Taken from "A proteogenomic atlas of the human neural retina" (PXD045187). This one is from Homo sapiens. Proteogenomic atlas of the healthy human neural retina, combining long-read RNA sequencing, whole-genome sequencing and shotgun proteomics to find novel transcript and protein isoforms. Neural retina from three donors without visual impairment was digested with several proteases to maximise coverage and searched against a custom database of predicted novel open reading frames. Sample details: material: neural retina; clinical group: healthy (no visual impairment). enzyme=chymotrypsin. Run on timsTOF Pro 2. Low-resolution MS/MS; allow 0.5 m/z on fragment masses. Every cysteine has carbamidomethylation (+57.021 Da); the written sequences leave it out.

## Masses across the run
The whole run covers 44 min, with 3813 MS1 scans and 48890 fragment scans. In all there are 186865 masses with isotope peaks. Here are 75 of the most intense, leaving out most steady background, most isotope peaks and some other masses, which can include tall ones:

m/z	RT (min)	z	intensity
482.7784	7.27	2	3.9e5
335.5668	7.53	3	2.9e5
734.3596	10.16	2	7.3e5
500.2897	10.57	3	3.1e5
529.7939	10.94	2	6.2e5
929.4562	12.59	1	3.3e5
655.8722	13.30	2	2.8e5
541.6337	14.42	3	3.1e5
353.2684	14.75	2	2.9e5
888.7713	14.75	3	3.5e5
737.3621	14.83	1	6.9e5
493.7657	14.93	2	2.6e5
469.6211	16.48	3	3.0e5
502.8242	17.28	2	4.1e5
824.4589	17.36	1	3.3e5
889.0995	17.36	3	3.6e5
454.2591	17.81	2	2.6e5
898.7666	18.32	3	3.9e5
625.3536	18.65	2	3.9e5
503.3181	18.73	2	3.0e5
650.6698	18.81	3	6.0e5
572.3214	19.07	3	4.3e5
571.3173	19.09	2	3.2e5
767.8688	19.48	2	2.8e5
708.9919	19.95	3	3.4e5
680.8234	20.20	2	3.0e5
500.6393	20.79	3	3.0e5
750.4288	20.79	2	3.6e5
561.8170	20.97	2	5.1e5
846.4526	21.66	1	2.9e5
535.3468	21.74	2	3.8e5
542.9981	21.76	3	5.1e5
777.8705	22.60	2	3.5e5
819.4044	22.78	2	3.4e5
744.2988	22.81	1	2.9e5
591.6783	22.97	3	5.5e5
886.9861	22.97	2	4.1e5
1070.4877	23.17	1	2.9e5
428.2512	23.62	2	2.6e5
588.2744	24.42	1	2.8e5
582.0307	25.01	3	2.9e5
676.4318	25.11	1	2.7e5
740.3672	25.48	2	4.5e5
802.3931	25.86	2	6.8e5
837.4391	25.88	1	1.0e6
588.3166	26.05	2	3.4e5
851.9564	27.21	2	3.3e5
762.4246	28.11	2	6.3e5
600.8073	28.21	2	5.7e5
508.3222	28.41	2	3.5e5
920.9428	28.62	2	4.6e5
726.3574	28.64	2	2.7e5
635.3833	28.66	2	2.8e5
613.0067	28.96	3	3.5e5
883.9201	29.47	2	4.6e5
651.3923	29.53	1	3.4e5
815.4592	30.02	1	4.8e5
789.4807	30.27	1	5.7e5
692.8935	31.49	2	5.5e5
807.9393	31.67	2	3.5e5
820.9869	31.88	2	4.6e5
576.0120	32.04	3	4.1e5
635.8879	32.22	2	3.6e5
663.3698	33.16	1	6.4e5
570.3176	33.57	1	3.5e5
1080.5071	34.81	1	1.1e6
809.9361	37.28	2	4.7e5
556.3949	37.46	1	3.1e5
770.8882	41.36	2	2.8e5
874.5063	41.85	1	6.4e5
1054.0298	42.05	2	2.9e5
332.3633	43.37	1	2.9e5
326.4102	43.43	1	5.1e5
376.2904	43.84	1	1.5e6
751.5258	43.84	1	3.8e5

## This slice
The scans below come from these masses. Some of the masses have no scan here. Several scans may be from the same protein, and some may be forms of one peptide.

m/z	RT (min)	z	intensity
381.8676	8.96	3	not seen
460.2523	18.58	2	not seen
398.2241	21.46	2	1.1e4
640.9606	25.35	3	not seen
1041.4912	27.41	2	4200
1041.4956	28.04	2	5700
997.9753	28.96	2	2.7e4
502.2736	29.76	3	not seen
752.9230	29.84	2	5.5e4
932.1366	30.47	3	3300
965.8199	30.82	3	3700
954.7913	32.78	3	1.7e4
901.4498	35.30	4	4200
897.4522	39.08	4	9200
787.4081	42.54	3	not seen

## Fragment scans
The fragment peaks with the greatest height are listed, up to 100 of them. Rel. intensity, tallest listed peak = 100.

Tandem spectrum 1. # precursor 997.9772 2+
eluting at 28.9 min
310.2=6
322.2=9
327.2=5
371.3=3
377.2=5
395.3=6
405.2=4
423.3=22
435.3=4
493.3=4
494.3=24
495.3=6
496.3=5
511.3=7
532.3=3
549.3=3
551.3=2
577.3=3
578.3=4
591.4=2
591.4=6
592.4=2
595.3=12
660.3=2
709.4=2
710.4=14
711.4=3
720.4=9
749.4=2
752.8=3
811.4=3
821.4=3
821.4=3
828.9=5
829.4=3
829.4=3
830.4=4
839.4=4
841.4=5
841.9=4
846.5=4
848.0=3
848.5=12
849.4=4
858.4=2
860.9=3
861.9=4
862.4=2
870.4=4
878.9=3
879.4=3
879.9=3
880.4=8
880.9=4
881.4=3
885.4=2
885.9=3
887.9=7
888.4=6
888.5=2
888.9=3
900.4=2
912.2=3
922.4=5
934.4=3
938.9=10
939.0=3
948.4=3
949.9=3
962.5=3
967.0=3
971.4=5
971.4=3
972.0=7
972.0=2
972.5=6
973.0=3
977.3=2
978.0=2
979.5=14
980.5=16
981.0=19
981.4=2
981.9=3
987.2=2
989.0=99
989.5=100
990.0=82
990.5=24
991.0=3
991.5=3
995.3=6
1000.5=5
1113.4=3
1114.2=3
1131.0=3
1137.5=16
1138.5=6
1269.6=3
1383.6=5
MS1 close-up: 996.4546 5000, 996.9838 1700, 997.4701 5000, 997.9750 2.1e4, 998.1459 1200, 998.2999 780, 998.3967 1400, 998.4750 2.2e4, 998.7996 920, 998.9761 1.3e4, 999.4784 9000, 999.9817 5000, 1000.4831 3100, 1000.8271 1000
Matched peaks:
mz,ion
322.2,y3 +TTT
435.3,y4 +I
591.4,y5 +R
720.4,y6 +E
848.5,y7 +Q
979.5,y8 +M
1137.5,y10 +GT
1383.6,y12 +DM
327.2,b3 +QPT
511.3,b5 +LA
858.4,b8 +TDM
938.9,b17²⁺
962.5,y8-NH3
310.2,b3-NH3
423.3,b4-NH3
493.3,b5-H2O
494.3,b5-NH3
595.3,b6-NH3
709.4,b7-H2O
710.4,b7-NH3
841.4,b8-NH3
989.5,precursor-H2O²⁺
495.3,b5-NH3 M+1
592.4,y5 M+1
711.4,b7-NH3 M+1
849.4,y7 M+1
1138.5,y10 M+1
Putative IDs: {"QPTLATDMGTMQERITTT": "very high"}
Source protein: ATP synthase F(1) complex subunit beta, mitochondrial (ATP5F1B, P06576)

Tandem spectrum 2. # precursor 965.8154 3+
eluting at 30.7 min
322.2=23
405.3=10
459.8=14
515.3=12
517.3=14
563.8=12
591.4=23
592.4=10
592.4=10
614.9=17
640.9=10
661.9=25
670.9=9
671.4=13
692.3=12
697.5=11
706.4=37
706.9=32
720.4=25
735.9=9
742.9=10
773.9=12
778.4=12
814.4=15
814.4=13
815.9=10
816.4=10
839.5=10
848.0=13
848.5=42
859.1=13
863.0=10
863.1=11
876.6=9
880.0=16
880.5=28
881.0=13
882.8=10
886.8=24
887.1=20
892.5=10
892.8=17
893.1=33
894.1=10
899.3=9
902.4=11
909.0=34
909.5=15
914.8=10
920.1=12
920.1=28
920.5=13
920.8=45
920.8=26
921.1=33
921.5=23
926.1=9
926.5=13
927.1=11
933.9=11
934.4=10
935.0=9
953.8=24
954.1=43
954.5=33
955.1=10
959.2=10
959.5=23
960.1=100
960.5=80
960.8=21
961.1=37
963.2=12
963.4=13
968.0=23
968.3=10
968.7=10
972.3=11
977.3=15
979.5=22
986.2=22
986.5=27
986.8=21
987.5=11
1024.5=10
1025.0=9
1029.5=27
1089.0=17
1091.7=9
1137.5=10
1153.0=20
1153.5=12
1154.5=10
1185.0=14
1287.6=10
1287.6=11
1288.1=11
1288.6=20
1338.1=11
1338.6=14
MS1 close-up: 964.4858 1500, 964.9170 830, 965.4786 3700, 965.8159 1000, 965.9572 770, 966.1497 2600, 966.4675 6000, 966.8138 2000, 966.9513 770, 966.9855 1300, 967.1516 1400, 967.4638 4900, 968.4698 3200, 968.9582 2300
Relative to scan 1, the neutral mass is about 900.48 Da heavier. Recurring here: that scan's y3, y5, y6, y7, y8 and y10.
Matched peaks:
mz,ion
322.2,y3 +TTT
591.4,y5 +RI
720.4,y6 +E
848.5,y7 +Q
979.5,y8 +M
1137.5,y10 +GT
742.9,y13²⁺ +TDM
778.4,y14²⁺ +A
933.9,y17²⁺ +PTL
1029.5,b10
515.3,b10²⁺
563.8,b11²⁺ +P
670.9,b13²⁺ +TL
706.4,b14²⁺ +A
814.4,b16²⁺ +TD
880.0,b17²⁺ +M
909.0,b18²⁺ +G
959.2,b19²⁺ +T
1024.5,b20²⁺ +M
1153.0,b22²⁺ +QE
1287.6,b24²⁺ +RI
1338.1,b25²⁺ +T
960.1,precursor-H2O³⁺
592.4,y5 M+1
Putative IDs: {"GRIPSAVGYQPTLATDMGTMQERITTT": "very high"}
Source protein: ATP synthase F(1) complex subunit beta, mitochondrial (ATP5F1B, P06576)

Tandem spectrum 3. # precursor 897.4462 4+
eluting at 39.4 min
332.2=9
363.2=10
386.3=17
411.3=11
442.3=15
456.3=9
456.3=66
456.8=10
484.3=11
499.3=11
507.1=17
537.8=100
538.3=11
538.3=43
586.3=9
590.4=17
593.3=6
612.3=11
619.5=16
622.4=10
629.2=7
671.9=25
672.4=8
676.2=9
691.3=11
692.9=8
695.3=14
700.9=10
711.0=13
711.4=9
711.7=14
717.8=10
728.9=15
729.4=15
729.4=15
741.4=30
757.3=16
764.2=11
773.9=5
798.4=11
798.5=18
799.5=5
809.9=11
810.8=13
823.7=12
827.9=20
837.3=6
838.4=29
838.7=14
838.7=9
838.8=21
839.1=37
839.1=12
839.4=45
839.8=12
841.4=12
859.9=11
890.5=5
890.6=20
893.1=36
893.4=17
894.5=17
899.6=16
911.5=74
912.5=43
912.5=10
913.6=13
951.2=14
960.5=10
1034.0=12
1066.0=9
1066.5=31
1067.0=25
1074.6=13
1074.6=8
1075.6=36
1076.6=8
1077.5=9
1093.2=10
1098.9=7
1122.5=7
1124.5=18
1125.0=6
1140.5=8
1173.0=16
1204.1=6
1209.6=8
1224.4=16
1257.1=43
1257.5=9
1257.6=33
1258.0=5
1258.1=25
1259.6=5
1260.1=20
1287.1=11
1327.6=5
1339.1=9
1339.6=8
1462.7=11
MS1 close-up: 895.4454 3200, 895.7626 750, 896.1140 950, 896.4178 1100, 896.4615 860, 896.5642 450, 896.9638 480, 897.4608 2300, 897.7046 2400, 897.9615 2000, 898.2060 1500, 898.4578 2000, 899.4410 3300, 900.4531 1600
Matched peaks:
mz,ion
691.3,y6
1066.5,y19²⁺
1173.0,y21²⁺ +VD
1257.1,y23²⁺ +PA
499.3,b5
741.4,b7 +EL
798.5,b8 +G
911.5,b9 +I
456.3,b9²⁺
1074.6,b10 +Y
537.8,b10²⁺
586.3,b11²⁺ +P
728.9,b14²⁺ +AVD
890.5,b25³⁺
411.3,b4-NH3
799.5,b8 M+1
912.5,b9 M+1
Putative IDs: {"SRAIAELGIYPAVDPLDSTSRIMDPNIVGSEHY": "high"}
Source protein: ATP synthase F(1) complex subunit beta, mitochondrial (ATP5F1B, P06576)

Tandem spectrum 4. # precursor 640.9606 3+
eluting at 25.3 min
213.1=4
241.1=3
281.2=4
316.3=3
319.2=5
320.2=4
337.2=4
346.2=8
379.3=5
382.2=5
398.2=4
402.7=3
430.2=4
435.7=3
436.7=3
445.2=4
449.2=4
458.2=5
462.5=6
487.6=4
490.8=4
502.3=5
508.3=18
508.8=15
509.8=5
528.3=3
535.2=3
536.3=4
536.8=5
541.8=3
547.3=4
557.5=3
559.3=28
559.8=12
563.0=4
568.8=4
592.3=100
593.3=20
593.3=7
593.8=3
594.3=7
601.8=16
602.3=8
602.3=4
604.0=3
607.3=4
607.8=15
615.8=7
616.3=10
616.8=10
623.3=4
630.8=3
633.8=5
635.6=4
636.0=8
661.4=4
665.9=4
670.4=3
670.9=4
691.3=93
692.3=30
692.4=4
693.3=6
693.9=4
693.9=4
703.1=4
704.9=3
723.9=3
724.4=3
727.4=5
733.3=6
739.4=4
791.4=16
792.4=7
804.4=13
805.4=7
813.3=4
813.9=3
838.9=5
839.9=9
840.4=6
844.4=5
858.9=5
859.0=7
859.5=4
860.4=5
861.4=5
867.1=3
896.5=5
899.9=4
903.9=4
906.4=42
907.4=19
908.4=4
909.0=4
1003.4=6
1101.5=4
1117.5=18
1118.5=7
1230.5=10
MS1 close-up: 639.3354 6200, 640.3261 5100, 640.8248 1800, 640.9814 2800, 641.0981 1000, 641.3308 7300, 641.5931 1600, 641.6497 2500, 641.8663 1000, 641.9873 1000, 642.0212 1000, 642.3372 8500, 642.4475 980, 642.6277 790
Matched peaks:
mz,ion
319.2,y2 +HY
535.2,y4 +SE
592.3,y5 +G
691.3,y6 +V
346.2,y6²⁺
804.4,y7 +I
508.3,y9²⁺ +PN
547.3,b5
791.4,b7 +IM
906.4,b8 +D
1003.4,b9 +P
502.3,b9²⁺
1117.5,b10 +N
559.3,b10²⁺
1230.5,b11 +I
615.8,b11²⁺
693.9,b13²⁺ +VG
430.2,y3-H2O
593.3,y5 M+1
692.3,y6 M+1
792.4,b7 M+1
805.4,y7 M+1
907.4,b8 M+1
1118.5,b10 M+1
Putative IDs: {"DSTSRIMDPNIVGSEHY": "very high"}
Source protein: ATP synthase F(1) complex subunit beta, mitochondrial (ATP5F1B, P06576)

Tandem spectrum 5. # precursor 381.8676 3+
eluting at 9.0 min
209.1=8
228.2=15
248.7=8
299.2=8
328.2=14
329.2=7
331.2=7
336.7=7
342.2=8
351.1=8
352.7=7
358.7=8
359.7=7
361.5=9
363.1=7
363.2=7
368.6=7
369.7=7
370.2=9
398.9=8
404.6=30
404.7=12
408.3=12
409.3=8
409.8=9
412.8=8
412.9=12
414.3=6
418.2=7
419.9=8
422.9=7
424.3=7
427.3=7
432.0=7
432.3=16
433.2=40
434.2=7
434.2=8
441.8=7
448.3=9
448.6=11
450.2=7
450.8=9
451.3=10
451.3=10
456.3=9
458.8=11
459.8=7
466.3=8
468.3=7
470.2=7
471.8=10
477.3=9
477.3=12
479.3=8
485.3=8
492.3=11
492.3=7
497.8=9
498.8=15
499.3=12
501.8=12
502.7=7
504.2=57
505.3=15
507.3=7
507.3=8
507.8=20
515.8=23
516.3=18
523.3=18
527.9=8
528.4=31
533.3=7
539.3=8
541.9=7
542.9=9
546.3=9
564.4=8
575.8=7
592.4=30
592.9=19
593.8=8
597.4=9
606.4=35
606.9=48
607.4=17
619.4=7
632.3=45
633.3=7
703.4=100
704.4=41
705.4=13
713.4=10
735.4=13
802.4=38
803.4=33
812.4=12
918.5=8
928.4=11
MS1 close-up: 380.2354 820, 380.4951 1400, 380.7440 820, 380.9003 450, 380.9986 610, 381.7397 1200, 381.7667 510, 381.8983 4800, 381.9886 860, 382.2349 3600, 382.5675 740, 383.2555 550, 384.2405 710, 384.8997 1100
Matched peaks:
mz,ion
433.2,y4
504.2,y5 +A
632.3,y6 +K
703.4,y7 +A
802.4,y8 +V
458.8,y9²⁺ +N
515.8,y10²⁺ +N
228.2,b2 +IN
342.2,b3 +N
424.3,b4-NH3
434.2,y4 M+1
505.3,y5 M+1
633.3,y6 M+1
704.4,y7 M+1
Putative IDs: {"INNVAKAHGGY": "very high"}
Source protein: ATP synthase F(1) complex subunit beta, mitochondrial (ATP5F1B, P06576)

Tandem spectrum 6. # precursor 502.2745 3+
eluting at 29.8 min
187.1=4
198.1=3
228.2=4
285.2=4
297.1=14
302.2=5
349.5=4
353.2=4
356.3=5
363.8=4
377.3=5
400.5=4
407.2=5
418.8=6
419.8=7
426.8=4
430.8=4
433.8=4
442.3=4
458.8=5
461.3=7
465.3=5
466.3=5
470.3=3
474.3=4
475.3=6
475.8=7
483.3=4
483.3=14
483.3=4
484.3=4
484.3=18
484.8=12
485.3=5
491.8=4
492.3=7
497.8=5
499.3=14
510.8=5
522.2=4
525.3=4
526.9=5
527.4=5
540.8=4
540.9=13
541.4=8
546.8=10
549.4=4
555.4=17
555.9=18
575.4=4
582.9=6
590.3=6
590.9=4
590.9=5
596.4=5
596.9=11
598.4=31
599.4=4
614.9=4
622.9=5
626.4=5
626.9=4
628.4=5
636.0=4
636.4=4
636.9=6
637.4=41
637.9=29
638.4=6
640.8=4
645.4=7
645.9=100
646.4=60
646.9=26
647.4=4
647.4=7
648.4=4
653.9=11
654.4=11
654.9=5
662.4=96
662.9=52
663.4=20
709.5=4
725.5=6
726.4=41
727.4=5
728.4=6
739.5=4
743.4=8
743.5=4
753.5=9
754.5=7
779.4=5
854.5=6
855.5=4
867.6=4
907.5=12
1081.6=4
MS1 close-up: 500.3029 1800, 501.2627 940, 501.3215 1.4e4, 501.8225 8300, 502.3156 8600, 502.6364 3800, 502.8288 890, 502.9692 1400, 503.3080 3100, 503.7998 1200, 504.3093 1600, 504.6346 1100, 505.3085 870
Matched peaks:
mz,ion
297.1,y2 +DY
779.4,y6
907.5,y7 +Q
645.9,y11²⁺
442.3,b4
499.3,b5 +G
598.4,b6 +V
726.4,b7 +Q
854.5,b8 +K
484.3,b9²⁺ +I
540.9,b10²⁺ +L
662.4,b12²⁺ +QD
187.1,a2
599.4,b6 M+1
727.4,b7 M+1
855.5,b8 M+1
Putative IDs: {"DVARGVQKILQDY": "very high"}
Source protein: ATP synthase F(1) complex subunit beta, mitochondrial (ATP5F1B, P06576)

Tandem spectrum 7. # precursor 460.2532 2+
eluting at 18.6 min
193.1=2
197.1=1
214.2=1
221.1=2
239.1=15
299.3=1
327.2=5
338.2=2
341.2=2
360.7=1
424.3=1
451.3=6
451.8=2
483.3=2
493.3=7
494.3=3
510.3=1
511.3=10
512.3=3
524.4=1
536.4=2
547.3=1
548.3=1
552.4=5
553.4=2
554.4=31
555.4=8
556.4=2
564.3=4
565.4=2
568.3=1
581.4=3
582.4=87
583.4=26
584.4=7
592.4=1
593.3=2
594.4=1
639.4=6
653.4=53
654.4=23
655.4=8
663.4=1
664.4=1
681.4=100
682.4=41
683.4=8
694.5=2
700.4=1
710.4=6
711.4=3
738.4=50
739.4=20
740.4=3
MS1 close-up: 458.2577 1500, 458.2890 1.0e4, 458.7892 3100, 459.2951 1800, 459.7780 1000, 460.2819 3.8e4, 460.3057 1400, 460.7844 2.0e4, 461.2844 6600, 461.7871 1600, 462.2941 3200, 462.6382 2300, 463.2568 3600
Matched peaks:
mz,ion
239.1,y2 +GY
338.2,y3 +V
593.3,y6 +PSA
327.2,b3 +GRI
511.3,b5 +PS
582.4,b6 +A
681.4,b7 +V
738.4,b8 +G
221.1,y2-H2O
493.3,b5-H2O
564.3,b6-H2O
483.3,a5
710.4,a8
451.3,precursor-H2O²⁺
512.3,b5 M+1
583.4,b6 M+1
682.4,b7 M+1
739.4,b8 M+1
Putative IDs: {"GRIPSAVGY": "very high"}
Source protein: ATP synthase F(1) complex subunit beta, mitochondrial (ATP5F1B, P06576)

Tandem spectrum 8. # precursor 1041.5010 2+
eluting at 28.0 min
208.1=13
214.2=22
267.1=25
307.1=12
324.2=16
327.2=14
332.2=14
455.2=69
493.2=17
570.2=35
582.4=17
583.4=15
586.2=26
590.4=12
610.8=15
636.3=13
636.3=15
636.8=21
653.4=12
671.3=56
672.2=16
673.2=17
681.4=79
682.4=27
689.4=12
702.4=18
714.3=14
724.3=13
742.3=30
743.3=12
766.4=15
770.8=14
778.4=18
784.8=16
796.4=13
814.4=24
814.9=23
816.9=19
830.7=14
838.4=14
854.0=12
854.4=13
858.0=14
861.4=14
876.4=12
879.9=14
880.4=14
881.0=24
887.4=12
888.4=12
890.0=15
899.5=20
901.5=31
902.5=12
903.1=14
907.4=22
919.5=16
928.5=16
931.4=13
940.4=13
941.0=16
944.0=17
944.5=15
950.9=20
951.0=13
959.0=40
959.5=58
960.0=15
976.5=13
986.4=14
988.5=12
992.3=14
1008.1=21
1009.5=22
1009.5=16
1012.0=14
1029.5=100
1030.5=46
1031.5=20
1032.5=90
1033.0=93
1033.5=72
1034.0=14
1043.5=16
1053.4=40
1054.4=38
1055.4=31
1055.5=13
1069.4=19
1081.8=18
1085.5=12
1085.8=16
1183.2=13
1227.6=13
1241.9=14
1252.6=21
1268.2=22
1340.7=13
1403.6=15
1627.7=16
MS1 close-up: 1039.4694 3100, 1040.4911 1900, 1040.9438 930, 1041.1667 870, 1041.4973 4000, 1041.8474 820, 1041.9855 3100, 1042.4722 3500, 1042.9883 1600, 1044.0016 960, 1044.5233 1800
Against scan 2, this peptide measures about 813.44 Da lighter. The peaks in common include that scan's b10 and b19²⁺. Shifted by that mass: that scan's y10 to 324.2 (y3 here).
Matched peaks:
mz,ion
267.1,y2 +TM[Oxidation]
324.2,y3 +G
455.2,y4 +M
570.2,y5 +D
671.3,y6 +T
742.3,y7 +A
1053.4,y10 +PTL
214.2,b2 +GR
327.2,b3 +I
582.4,b6 +PSA
681.4,b7 +V
901.5,b9 +GY
1029.5,b10 +Q
1227.6,b12 +PT
1340.7,b13 +L
959.5,b19²⁺
724.3,y7-H2O
493.2,b5-H2O
653.4,a7
1033.0,precursor-H2O²⁺
672.2,y6 M+1
682.4,b7 M+1
743.3,y7 M+1
902.5,b9 M+1
1030.5,b10 M+1
Putative IDs: {"GRIPSAVGYQPTLATDMGTM[Oxidation]": "very high"}
Source protein: ATP synthase F(1) complex subunit beta, mitochondrial (ATP5F1B, P06576)

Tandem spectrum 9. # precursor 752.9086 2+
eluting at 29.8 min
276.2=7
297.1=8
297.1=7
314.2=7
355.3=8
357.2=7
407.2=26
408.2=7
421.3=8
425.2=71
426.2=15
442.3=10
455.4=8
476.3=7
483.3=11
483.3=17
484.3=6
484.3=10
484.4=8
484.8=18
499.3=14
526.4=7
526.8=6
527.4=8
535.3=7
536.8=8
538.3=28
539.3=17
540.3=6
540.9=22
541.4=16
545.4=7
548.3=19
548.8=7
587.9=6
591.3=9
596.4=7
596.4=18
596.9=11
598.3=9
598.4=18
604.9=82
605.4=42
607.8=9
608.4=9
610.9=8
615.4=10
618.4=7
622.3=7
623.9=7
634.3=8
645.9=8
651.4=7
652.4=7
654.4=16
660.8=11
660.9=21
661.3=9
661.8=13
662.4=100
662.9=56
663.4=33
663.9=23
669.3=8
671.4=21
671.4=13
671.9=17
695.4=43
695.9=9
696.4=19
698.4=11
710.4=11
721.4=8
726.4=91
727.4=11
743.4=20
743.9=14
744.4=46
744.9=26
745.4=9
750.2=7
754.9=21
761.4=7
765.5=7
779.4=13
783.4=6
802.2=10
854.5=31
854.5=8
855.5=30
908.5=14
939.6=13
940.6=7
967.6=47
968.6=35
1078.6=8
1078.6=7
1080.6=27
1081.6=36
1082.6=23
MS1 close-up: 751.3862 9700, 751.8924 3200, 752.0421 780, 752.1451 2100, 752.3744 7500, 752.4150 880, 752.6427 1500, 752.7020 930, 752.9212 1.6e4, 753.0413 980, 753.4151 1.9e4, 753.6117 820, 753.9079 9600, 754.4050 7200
Same neutral mass as scan 6, in a different charge state and at about the same time. Shared peaks include that scan's b5, b6, b7, b8, b12²⁺, y2, y6 and y11²⁺.
Matched peaks:
mz,ion
297.1,y2 +DY
425.2,y3 +Q
538.3,y4 +L
651.4,y5 +I
779.4,y6 +K
645.9,y11²⁺
695.4,y12²⁺ +V
442.3,b4
499.3,b5 +G
598.4,b6 +V
726.4,b7 +Q
854.5,b8 +K
967.6,b9 +I
1080.6,b10 +L
604.9,b11²⁺ +Q
662.4,b12²⁺ +D
407.2,y3-H2O
634.3,y5-NH3
761.4,y6-H2O
698.4,a7
743.9,precursor-H2O²⁺
426.2,y3 M+1
727.4,b7 M+1
968.6,b9 M+1
Putative IDs: {"DVARGVQKILQDY": "very high"}
Source protein: ATP synthase F(1) complex subunit beta, mitochondrial (ATP5F1B, P06576)

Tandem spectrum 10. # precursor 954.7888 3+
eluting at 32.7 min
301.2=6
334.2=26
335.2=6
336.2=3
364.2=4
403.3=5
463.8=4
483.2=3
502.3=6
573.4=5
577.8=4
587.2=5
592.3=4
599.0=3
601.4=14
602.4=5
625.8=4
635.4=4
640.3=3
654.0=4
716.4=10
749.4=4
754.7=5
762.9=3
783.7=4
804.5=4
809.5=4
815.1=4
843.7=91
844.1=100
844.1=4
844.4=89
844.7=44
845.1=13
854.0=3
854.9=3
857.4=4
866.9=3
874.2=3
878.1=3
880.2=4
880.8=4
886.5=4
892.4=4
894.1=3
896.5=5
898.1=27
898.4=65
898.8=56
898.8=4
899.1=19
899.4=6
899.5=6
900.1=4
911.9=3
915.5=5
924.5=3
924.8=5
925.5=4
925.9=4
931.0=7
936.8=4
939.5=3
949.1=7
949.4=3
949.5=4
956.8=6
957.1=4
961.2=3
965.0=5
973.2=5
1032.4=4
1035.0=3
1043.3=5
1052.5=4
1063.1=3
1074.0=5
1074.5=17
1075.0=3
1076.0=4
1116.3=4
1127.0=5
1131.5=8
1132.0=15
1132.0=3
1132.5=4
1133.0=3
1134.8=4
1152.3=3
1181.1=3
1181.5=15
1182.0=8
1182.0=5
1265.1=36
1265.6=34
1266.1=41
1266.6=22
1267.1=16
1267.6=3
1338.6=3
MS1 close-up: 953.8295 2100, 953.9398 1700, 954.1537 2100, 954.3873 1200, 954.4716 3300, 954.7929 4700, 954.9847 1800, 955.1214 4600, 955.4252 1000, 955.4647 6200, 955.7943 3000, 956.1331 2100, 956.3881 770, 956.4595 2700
Matched peaks:
mz,ion
592.3,y5
804.5,y7 +IV
1074.5,y19²⁺
1132.0,y20²⁺ +D
1181.5,y21²⁺ +V
1265.1,y23²⁺ +PA
844.1,y23³⁺
898.4,y24³⁺ +Y
334.2,b3 +GIY
502.3,b5 +PA
601.4,b6 +V
716.4,b7 +D
602.4,b6 M+1
Putative IDs: {"GIYPAVDPLDSTSRIM[Oxidation]DPNIVGSEHY": "high"}
Source protein: ATP synthase F(1) complex subunit beta, mitochondrial (ATP5F1B, P06576)

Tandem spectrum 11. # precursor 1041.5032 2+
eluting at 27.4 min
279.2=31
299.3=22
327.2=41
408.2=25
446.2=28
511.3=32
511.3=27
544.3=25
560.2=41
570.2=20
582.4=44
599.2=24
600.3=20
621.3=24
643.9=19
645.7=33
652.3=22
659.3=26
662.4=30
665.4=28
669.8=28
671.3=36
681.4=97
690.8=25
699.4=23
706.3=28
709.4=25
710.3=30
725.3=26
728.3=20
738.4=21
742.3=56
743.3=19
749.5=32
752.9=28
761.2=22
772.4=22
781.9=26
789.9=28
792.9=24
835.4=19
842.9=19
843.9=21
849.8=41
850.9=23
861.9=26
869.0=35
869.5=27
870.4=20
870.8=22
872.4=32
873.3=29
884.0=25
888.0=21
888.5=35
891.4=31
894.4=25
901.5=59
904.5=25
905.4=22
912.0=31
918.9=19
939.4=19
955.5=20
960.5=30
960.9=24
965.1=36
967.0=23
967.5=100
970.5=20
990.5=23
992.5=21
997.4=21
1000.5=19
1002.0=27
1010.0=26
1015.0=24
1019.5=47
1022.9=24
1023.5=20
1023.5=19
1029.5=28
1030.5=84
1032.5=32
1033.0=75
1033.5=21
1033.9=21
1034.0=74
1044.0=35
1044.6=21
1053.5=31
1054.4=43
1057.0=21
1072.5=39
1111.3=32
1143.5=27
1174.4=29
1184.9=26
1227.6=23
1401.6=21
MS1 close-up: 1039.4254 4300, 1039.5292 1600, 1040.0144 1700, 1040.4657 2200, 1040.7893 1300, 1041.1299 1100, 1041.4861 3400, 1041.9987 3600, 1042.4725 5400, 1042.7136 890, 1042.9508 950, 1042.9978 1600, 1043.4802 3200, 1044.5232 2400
The same precursor as scan 8. A modification may sit on another residue here, which would move the fragments between the two sites. Shared peaks include scan 8's b7, b9, b10, b12, y5, y6, y7 and y10.
Matched peaks:
mz,ion
570.2,y5
671.3,y6 +T
742.3,y7 +A
1053.5,y10 +PTL
1401.6,y13 +GYQ
327.2,b3 +GRI
511.3,b5 +PS
582.4,b6 +A
681.4,b7 +V
738.4,b8 +G
901.5,b9 +Y
1029.5,b10 +Q
1227.6,b12 +PT
299.3,a3
1032.5,precursor-H2O²⁺
743.3,y7 M+1
Putative IDs: {"GRIPSAVGYQPTLATDM[Oxidation]GTM": "very high"}
Source protein: ATP synthase F(1) complex subunit beta, mitochondrial (ATP5F1B, P06576)

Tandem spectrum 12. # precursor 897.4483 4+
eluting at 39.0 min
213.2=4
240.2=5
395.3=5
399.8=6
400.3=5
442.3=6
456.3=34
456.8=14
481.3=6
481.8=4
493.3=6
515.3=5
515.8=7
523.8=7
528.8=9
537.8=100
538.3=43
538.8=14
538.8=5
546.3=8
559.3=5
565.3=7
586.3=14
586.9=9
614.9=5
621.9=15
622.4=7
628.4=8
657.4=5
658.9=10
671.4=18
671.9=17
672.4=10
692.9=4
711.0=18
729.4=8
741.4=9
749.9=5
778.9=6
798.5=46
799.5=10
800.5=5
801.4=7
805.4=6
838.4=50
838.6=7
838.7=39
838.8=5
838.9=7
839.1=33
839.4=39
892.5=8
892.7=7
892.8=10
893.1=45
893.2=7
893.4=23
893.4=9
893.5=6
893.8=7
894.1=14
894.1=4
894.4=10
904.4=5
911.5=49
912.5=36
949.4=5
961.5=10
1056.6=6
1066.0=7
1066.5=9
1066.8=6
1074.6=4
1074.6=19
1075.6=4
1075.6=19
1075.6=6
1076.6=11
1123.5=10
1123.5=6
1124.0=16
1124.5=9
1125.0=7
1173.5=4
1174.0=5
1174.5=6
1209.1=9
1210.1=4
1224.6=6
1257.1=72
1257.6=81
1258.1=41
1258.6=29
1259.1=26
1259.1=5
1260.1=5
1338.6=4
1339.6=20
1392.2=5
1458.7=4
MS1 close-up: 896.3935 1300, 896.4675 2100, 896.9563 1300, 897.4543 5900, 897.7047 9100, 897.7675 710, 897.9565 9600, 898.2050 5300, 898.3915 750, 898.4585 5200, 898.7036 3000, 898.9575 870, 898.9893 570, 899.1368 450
Same precursor as scan 3 and at about the same time. The peaks in common include that scan's b7, b8, b9, b9²⁺, b10, b10²⁺, b11²⁺ and y19²⁺.
Matched peaks:
mz,ion
1066.5,y19²⁺
711.0,y19³⁺
1124.0,y20²⁺ +D
1209.1,y22²⁺ +AV
1257.6,y23²⁺ +P
838.4,y23³⁺
1338.6,y24²⁺ +Y
628.4,b6
741.4,b7 +L
798.5,b8 +G
399.8,b8²⁺
911.5,b9 +I
456.3,b9²⁺
1074.6,b10 +Y
537.8,b10²⁺
586.3,b11²⁺ +P
621.9,b12²⁺ +A
671.4,b13²⁺ +V
481.3,b5-H2O
893.5,b9-H2O
1056.6,b10-H2O
1224.6,b12-H2O
894.4,b9-NH3 or y16-H2O²⁺
799.5,b8 M+1
912.5,b9 M+1
1075.6,b10 M+1
Putative IDs: {"SRAIAELGIYPAVDPLDSTSRIMDPNIVGSEHY": "high"}
Source protein: ATP synthase F(1) complex subunit beta, mitochondrial (ATP5F1B, P06576)

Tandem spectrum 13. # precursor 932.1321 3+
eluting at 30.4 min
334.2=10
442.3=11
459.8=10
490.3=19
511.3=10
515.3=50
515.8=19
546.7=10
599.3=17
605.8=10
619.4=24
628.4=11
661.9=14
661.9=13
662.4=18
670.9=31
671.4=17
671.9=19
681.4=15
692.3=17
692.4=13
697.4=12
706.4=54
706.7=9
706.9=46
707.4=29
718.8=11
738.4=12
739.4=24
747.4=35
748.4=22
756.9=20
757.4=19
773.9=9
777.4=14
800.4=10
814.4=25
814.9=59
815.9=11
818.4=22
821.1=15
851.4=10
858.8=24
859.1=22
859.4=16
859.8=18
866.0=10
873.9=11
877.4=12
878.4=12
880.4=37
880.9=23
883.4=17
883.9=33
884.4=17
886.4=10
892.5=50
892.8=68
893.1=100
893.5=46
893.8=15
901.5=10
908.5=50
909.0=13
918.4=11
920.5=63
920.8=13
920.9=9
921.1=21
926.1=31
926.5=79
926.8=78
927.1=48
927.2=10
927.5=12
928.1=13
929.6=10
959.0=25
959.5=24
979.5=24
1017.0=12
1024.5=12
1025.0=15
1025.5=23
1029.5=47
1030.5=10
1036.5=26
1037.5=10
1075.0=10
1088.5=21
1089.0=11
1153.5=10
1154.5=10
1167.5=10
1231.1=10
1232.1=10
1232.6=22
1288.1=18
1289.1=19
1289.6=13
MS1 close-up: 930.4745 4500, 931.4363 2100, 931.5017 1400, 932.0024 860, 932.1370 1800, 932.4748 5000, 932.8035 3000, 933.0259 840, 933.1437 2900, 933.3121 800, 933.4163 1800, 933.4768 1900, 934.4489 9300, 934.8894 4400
Compared with scan 2, the neutral mass is about 101.05 Da lighter. The peaks in common include scan 2's b10, b10²⁺, b13²⁺, b14²⁺, b16²⁺, b18²⁺, b19²⁺ and b20²⁺. Moved by the same mass: scan 2's y5 to 490.3 (y4 here), y6 to 619.4 (y5 here), y7 to 747.4 (y6 here), y8 to 878.4 (y7 here), y10 to 1036.5 (y9 here).
Matched peaks:
mz,ion
334.2,y3 +ITT
490.3,y4 +R
619.4,y5 +E
747.4,y6 +Q
878.4,y7 +M
979.5,y8 +T
1036.5,y9 +G
1167.5,y10 +M
511.3,b5
681.4,b7 +AV
738.4,b8 +G
901.5,b9 +Y
1029.5,b10 +Q
515.3,b10²⁺
670.9,b13²⁺ +PTL
706.4,b14²⁺ +A
756.9,b15²⁺ +T
814.4,b16²⁺ +D
908.5,b18²⁺ +MG
959.0,b19²⁺ +T
1024.5,b20²⁺ +M
1088.5,b21²⁺ +Q
1231.1,b23²⁺ +ER
892.8,b25³⁺ +IT
884.4,b9-NH3
883.4,y16²⁺ or b9-H2O
926.5,precursor-H2O³⁺
1030.5,b10 M+1
1037.5,y9 M+1
Putative IDs: {"GRIPSAVGYQPTLATDMGTMQERITT": "very high"}
Source protein: ATP synthase F(1) complex subunit beta, mitochondrial (ATP5F1B, P06576)

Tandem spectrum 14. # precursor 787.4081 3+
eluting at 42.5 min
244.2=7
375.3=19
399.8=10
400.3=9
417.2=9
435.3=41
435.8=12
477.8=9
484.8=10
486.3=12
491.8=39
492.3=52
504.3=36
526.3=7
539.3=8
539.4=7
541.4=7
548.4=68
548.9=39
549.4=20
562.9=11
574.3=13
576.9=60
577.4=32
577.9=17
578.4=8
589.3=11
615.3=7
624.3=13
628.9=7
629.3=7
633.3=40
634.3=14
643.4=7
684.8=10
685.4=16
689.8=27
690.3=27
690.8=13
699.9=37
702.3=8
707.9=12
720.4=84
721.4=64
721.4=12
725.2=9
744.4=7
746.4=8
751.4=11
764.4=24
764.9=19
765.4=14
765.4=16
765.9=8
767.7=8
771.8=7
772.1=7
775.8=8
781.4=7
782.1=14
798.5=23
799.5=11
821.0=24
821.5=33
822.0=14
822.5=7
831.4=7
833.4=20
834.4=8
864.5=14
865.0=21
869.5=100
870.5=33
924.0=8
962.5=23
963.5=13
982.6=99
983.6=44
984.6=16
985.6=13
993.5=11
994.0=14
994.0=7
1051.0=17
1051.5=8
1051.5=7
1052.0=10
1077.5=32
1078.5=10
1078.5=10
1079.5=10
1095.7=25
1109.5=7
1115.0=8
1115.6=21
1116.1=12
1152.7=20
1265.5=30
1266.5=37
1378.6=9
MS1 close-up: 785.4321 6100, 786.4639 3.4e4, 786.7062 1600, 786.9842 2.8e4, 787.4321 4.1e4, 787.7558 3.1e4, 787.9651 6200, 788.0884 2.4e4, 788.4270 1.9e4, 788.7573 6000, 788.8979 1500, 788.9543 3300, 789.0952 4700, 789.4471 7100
Matched peaks:
mz,ion
375.3,y3 +DKL
504.3,y4 +E
633.3,y5 +E
720.4,y6 +S
833.4,y7 +L
417.2,y7²⁺
962.5,y8 +E
1077.5,y9 +D
1265.5,y11 +GM
1378.6,y12 +L
689.8,y12²⁺
746.4,y13²⁺ +I
782.1,y14²⁺ +A
685.4,b6
798.5,b7 +I
399.8,b7²⁺
869.5,b8 +A
435.3,b8²⁺
982.6,b9 +I
491.8,b9²⁺
1095.7,b10 +L
548.4,b10²⁺
1152.7,b11 +G
576.9,b11²⁺
699.9,b13²⁺ +MD
764.4,b14²⁺ +E
821.0,b15²⁺ +L
864.5,b16²⁺ +S
994.0,b18²⁺ +EE
1051.0,b19²⁺ +D
1115.6,b20²⁺ +K
486.3,y4-H2O
615.3,y5-H2O
702.3,y6-H2O
634.3,y5 M+1
799.5,b7 M+1
834.4,y7 M+1
870.5,b8 M+1
963.5,y8 M+1
983.6,b9 M+1
1078.5,y9 M+1
Putative IDs: {"KSLQDIIAILGMDELSEEDKL": "very high"}
Source protein: ATP synthase F(1) complex subunit beta, mitochondrial (ATP5F1B, P06576)

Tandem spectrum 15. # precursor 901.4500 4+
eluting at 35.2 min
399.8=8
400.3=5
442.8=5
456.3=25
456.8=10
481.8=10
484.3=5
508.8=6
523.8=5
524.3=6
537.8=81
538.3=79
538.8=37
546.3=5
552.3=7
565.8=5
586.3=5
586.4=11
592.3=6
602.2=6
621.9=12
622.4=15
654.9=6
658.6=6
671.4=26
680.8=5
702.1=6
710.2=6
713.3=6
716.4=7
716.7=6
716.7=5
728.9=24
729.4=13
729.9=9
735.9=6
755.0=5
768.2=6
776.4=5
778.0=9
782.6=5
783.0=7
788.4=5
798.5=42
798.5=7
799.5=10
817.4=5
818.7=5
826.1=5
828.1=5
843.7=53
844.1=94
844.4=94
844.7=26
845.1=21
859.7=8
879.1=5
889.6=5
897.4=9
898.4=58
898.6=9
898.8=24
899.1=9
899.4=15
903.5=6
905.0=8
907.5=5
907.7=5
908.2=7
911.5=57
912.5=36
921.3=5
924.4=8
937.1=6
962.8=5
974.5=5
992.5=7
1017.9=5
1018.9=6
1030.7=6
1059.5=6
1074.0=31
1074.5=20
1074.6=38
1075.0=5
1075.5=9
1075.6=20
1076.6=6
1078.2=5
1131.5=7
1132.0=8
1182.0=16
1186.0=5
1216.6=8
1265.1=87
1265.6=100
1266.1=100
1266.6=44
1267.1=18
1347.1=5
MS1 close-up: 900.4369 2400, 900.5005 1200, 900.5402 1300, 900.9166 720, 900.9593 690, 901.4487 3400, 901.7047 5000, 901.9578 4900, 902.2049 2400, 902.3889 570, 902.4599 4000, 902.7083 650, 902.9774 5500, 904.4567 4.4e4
Compared with scan 12, this peptide measures about 16.01 Da heavier. Shared peaks include scan 12's b8, b8²⁺, b9²⁺, b10, b10²⁺, b11²⁺, b12²⁺ and b13²⁺. Shifted by that mass, divided by the ion's charge: scan 12's y19²⁺ to 1074.0, y23²⁺ to 1265.6, y23³⁺ to 844.1.
Matched peaks:
mz,ion
592.3,y5
1074.0,y19²⁺
1131.5,y20²⁺ +D
1216.6,y22²⁺ +AV
1265.6,y23²⁺ +P
844.1,y23³⁺
898.4,y24³⁺ +Y
798.5,b8
399.8,b8²⁺
456.3,b9²⁺ +I
1074.6,b10 +Y
537.8,b10²⁺
586.4,b11²⁺ +P
621.9,b12²⁺ +A
671.4,b13²⁺ +V
728.9,b14²⁺ +D
911.5,b9 or y16²⁺
Putative IDs: {"SRAIAELGIYPAVDPLDSTSRIM[Oxidation]DPNIVGSEHY": "high"}
Source protein: ATP synthase F(1) complex subunit beta, mitochondrial (ATP5F1B, P06576)

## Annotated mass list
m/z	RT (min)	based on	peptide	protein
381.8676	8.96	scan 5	INNVAKAHGGY	ATP5F1B
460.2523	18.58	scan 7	GRIPSAVGY	ATP5F1B
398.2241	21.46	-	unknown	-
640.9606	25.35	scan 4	DSTSRIMDPNIVGSEHY	ATP5F1B
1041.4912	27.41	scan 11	GRIPSAVGYQPTLATDM[Oxidation]GTM	ATP5F1B
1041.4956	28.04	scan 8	GRIPSAVGYQPTLATDMGTM[Oxidation]	ATP5F1B
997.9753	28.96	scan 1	QPTLATDMGTMQERITTT	ATP5F1B
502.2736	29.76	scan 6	DVARGVQKILQDY	ATP5F1B
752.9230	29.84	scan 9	DVARGVQKILQDY	ATP5F1B
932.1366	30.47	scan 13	GRIPSAVGYQPTLATDMGTMQERITT	ATP5F1B
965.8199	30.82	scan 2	GRIPSAVGYQPTLATDMGTMQERITTT	ATP5F1B
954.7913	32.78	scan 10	GIYPAVDPLDSTSRIM[Oxidation]DPNIVGSEHY	ATP5F1B
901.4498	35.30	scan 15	SRAIAELGIYPAVDPLDSTSRIM[Oxidation]DPNIVGSEHY	ATP5F1B
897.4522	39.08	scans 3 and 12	SRAIAELGIYPAVDPLDSTSRIMDPNIVGSEHY	ATP5F1B
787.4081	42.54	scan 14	KSLQDIIAILGMDELSEEDKL	ATP5F1B

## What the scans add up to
- Scans 1, 2, 3, 4, 5, 6, 7, 8, 9, 10, 11, 12, 13, 14 and 15: 11 peptides of ATP synthase F(1) complex subunit beta, mitochondrial (ATP5F1B, P06576). These scans cover residues 220-230, 323-349 and 386-452 of its 529 residues.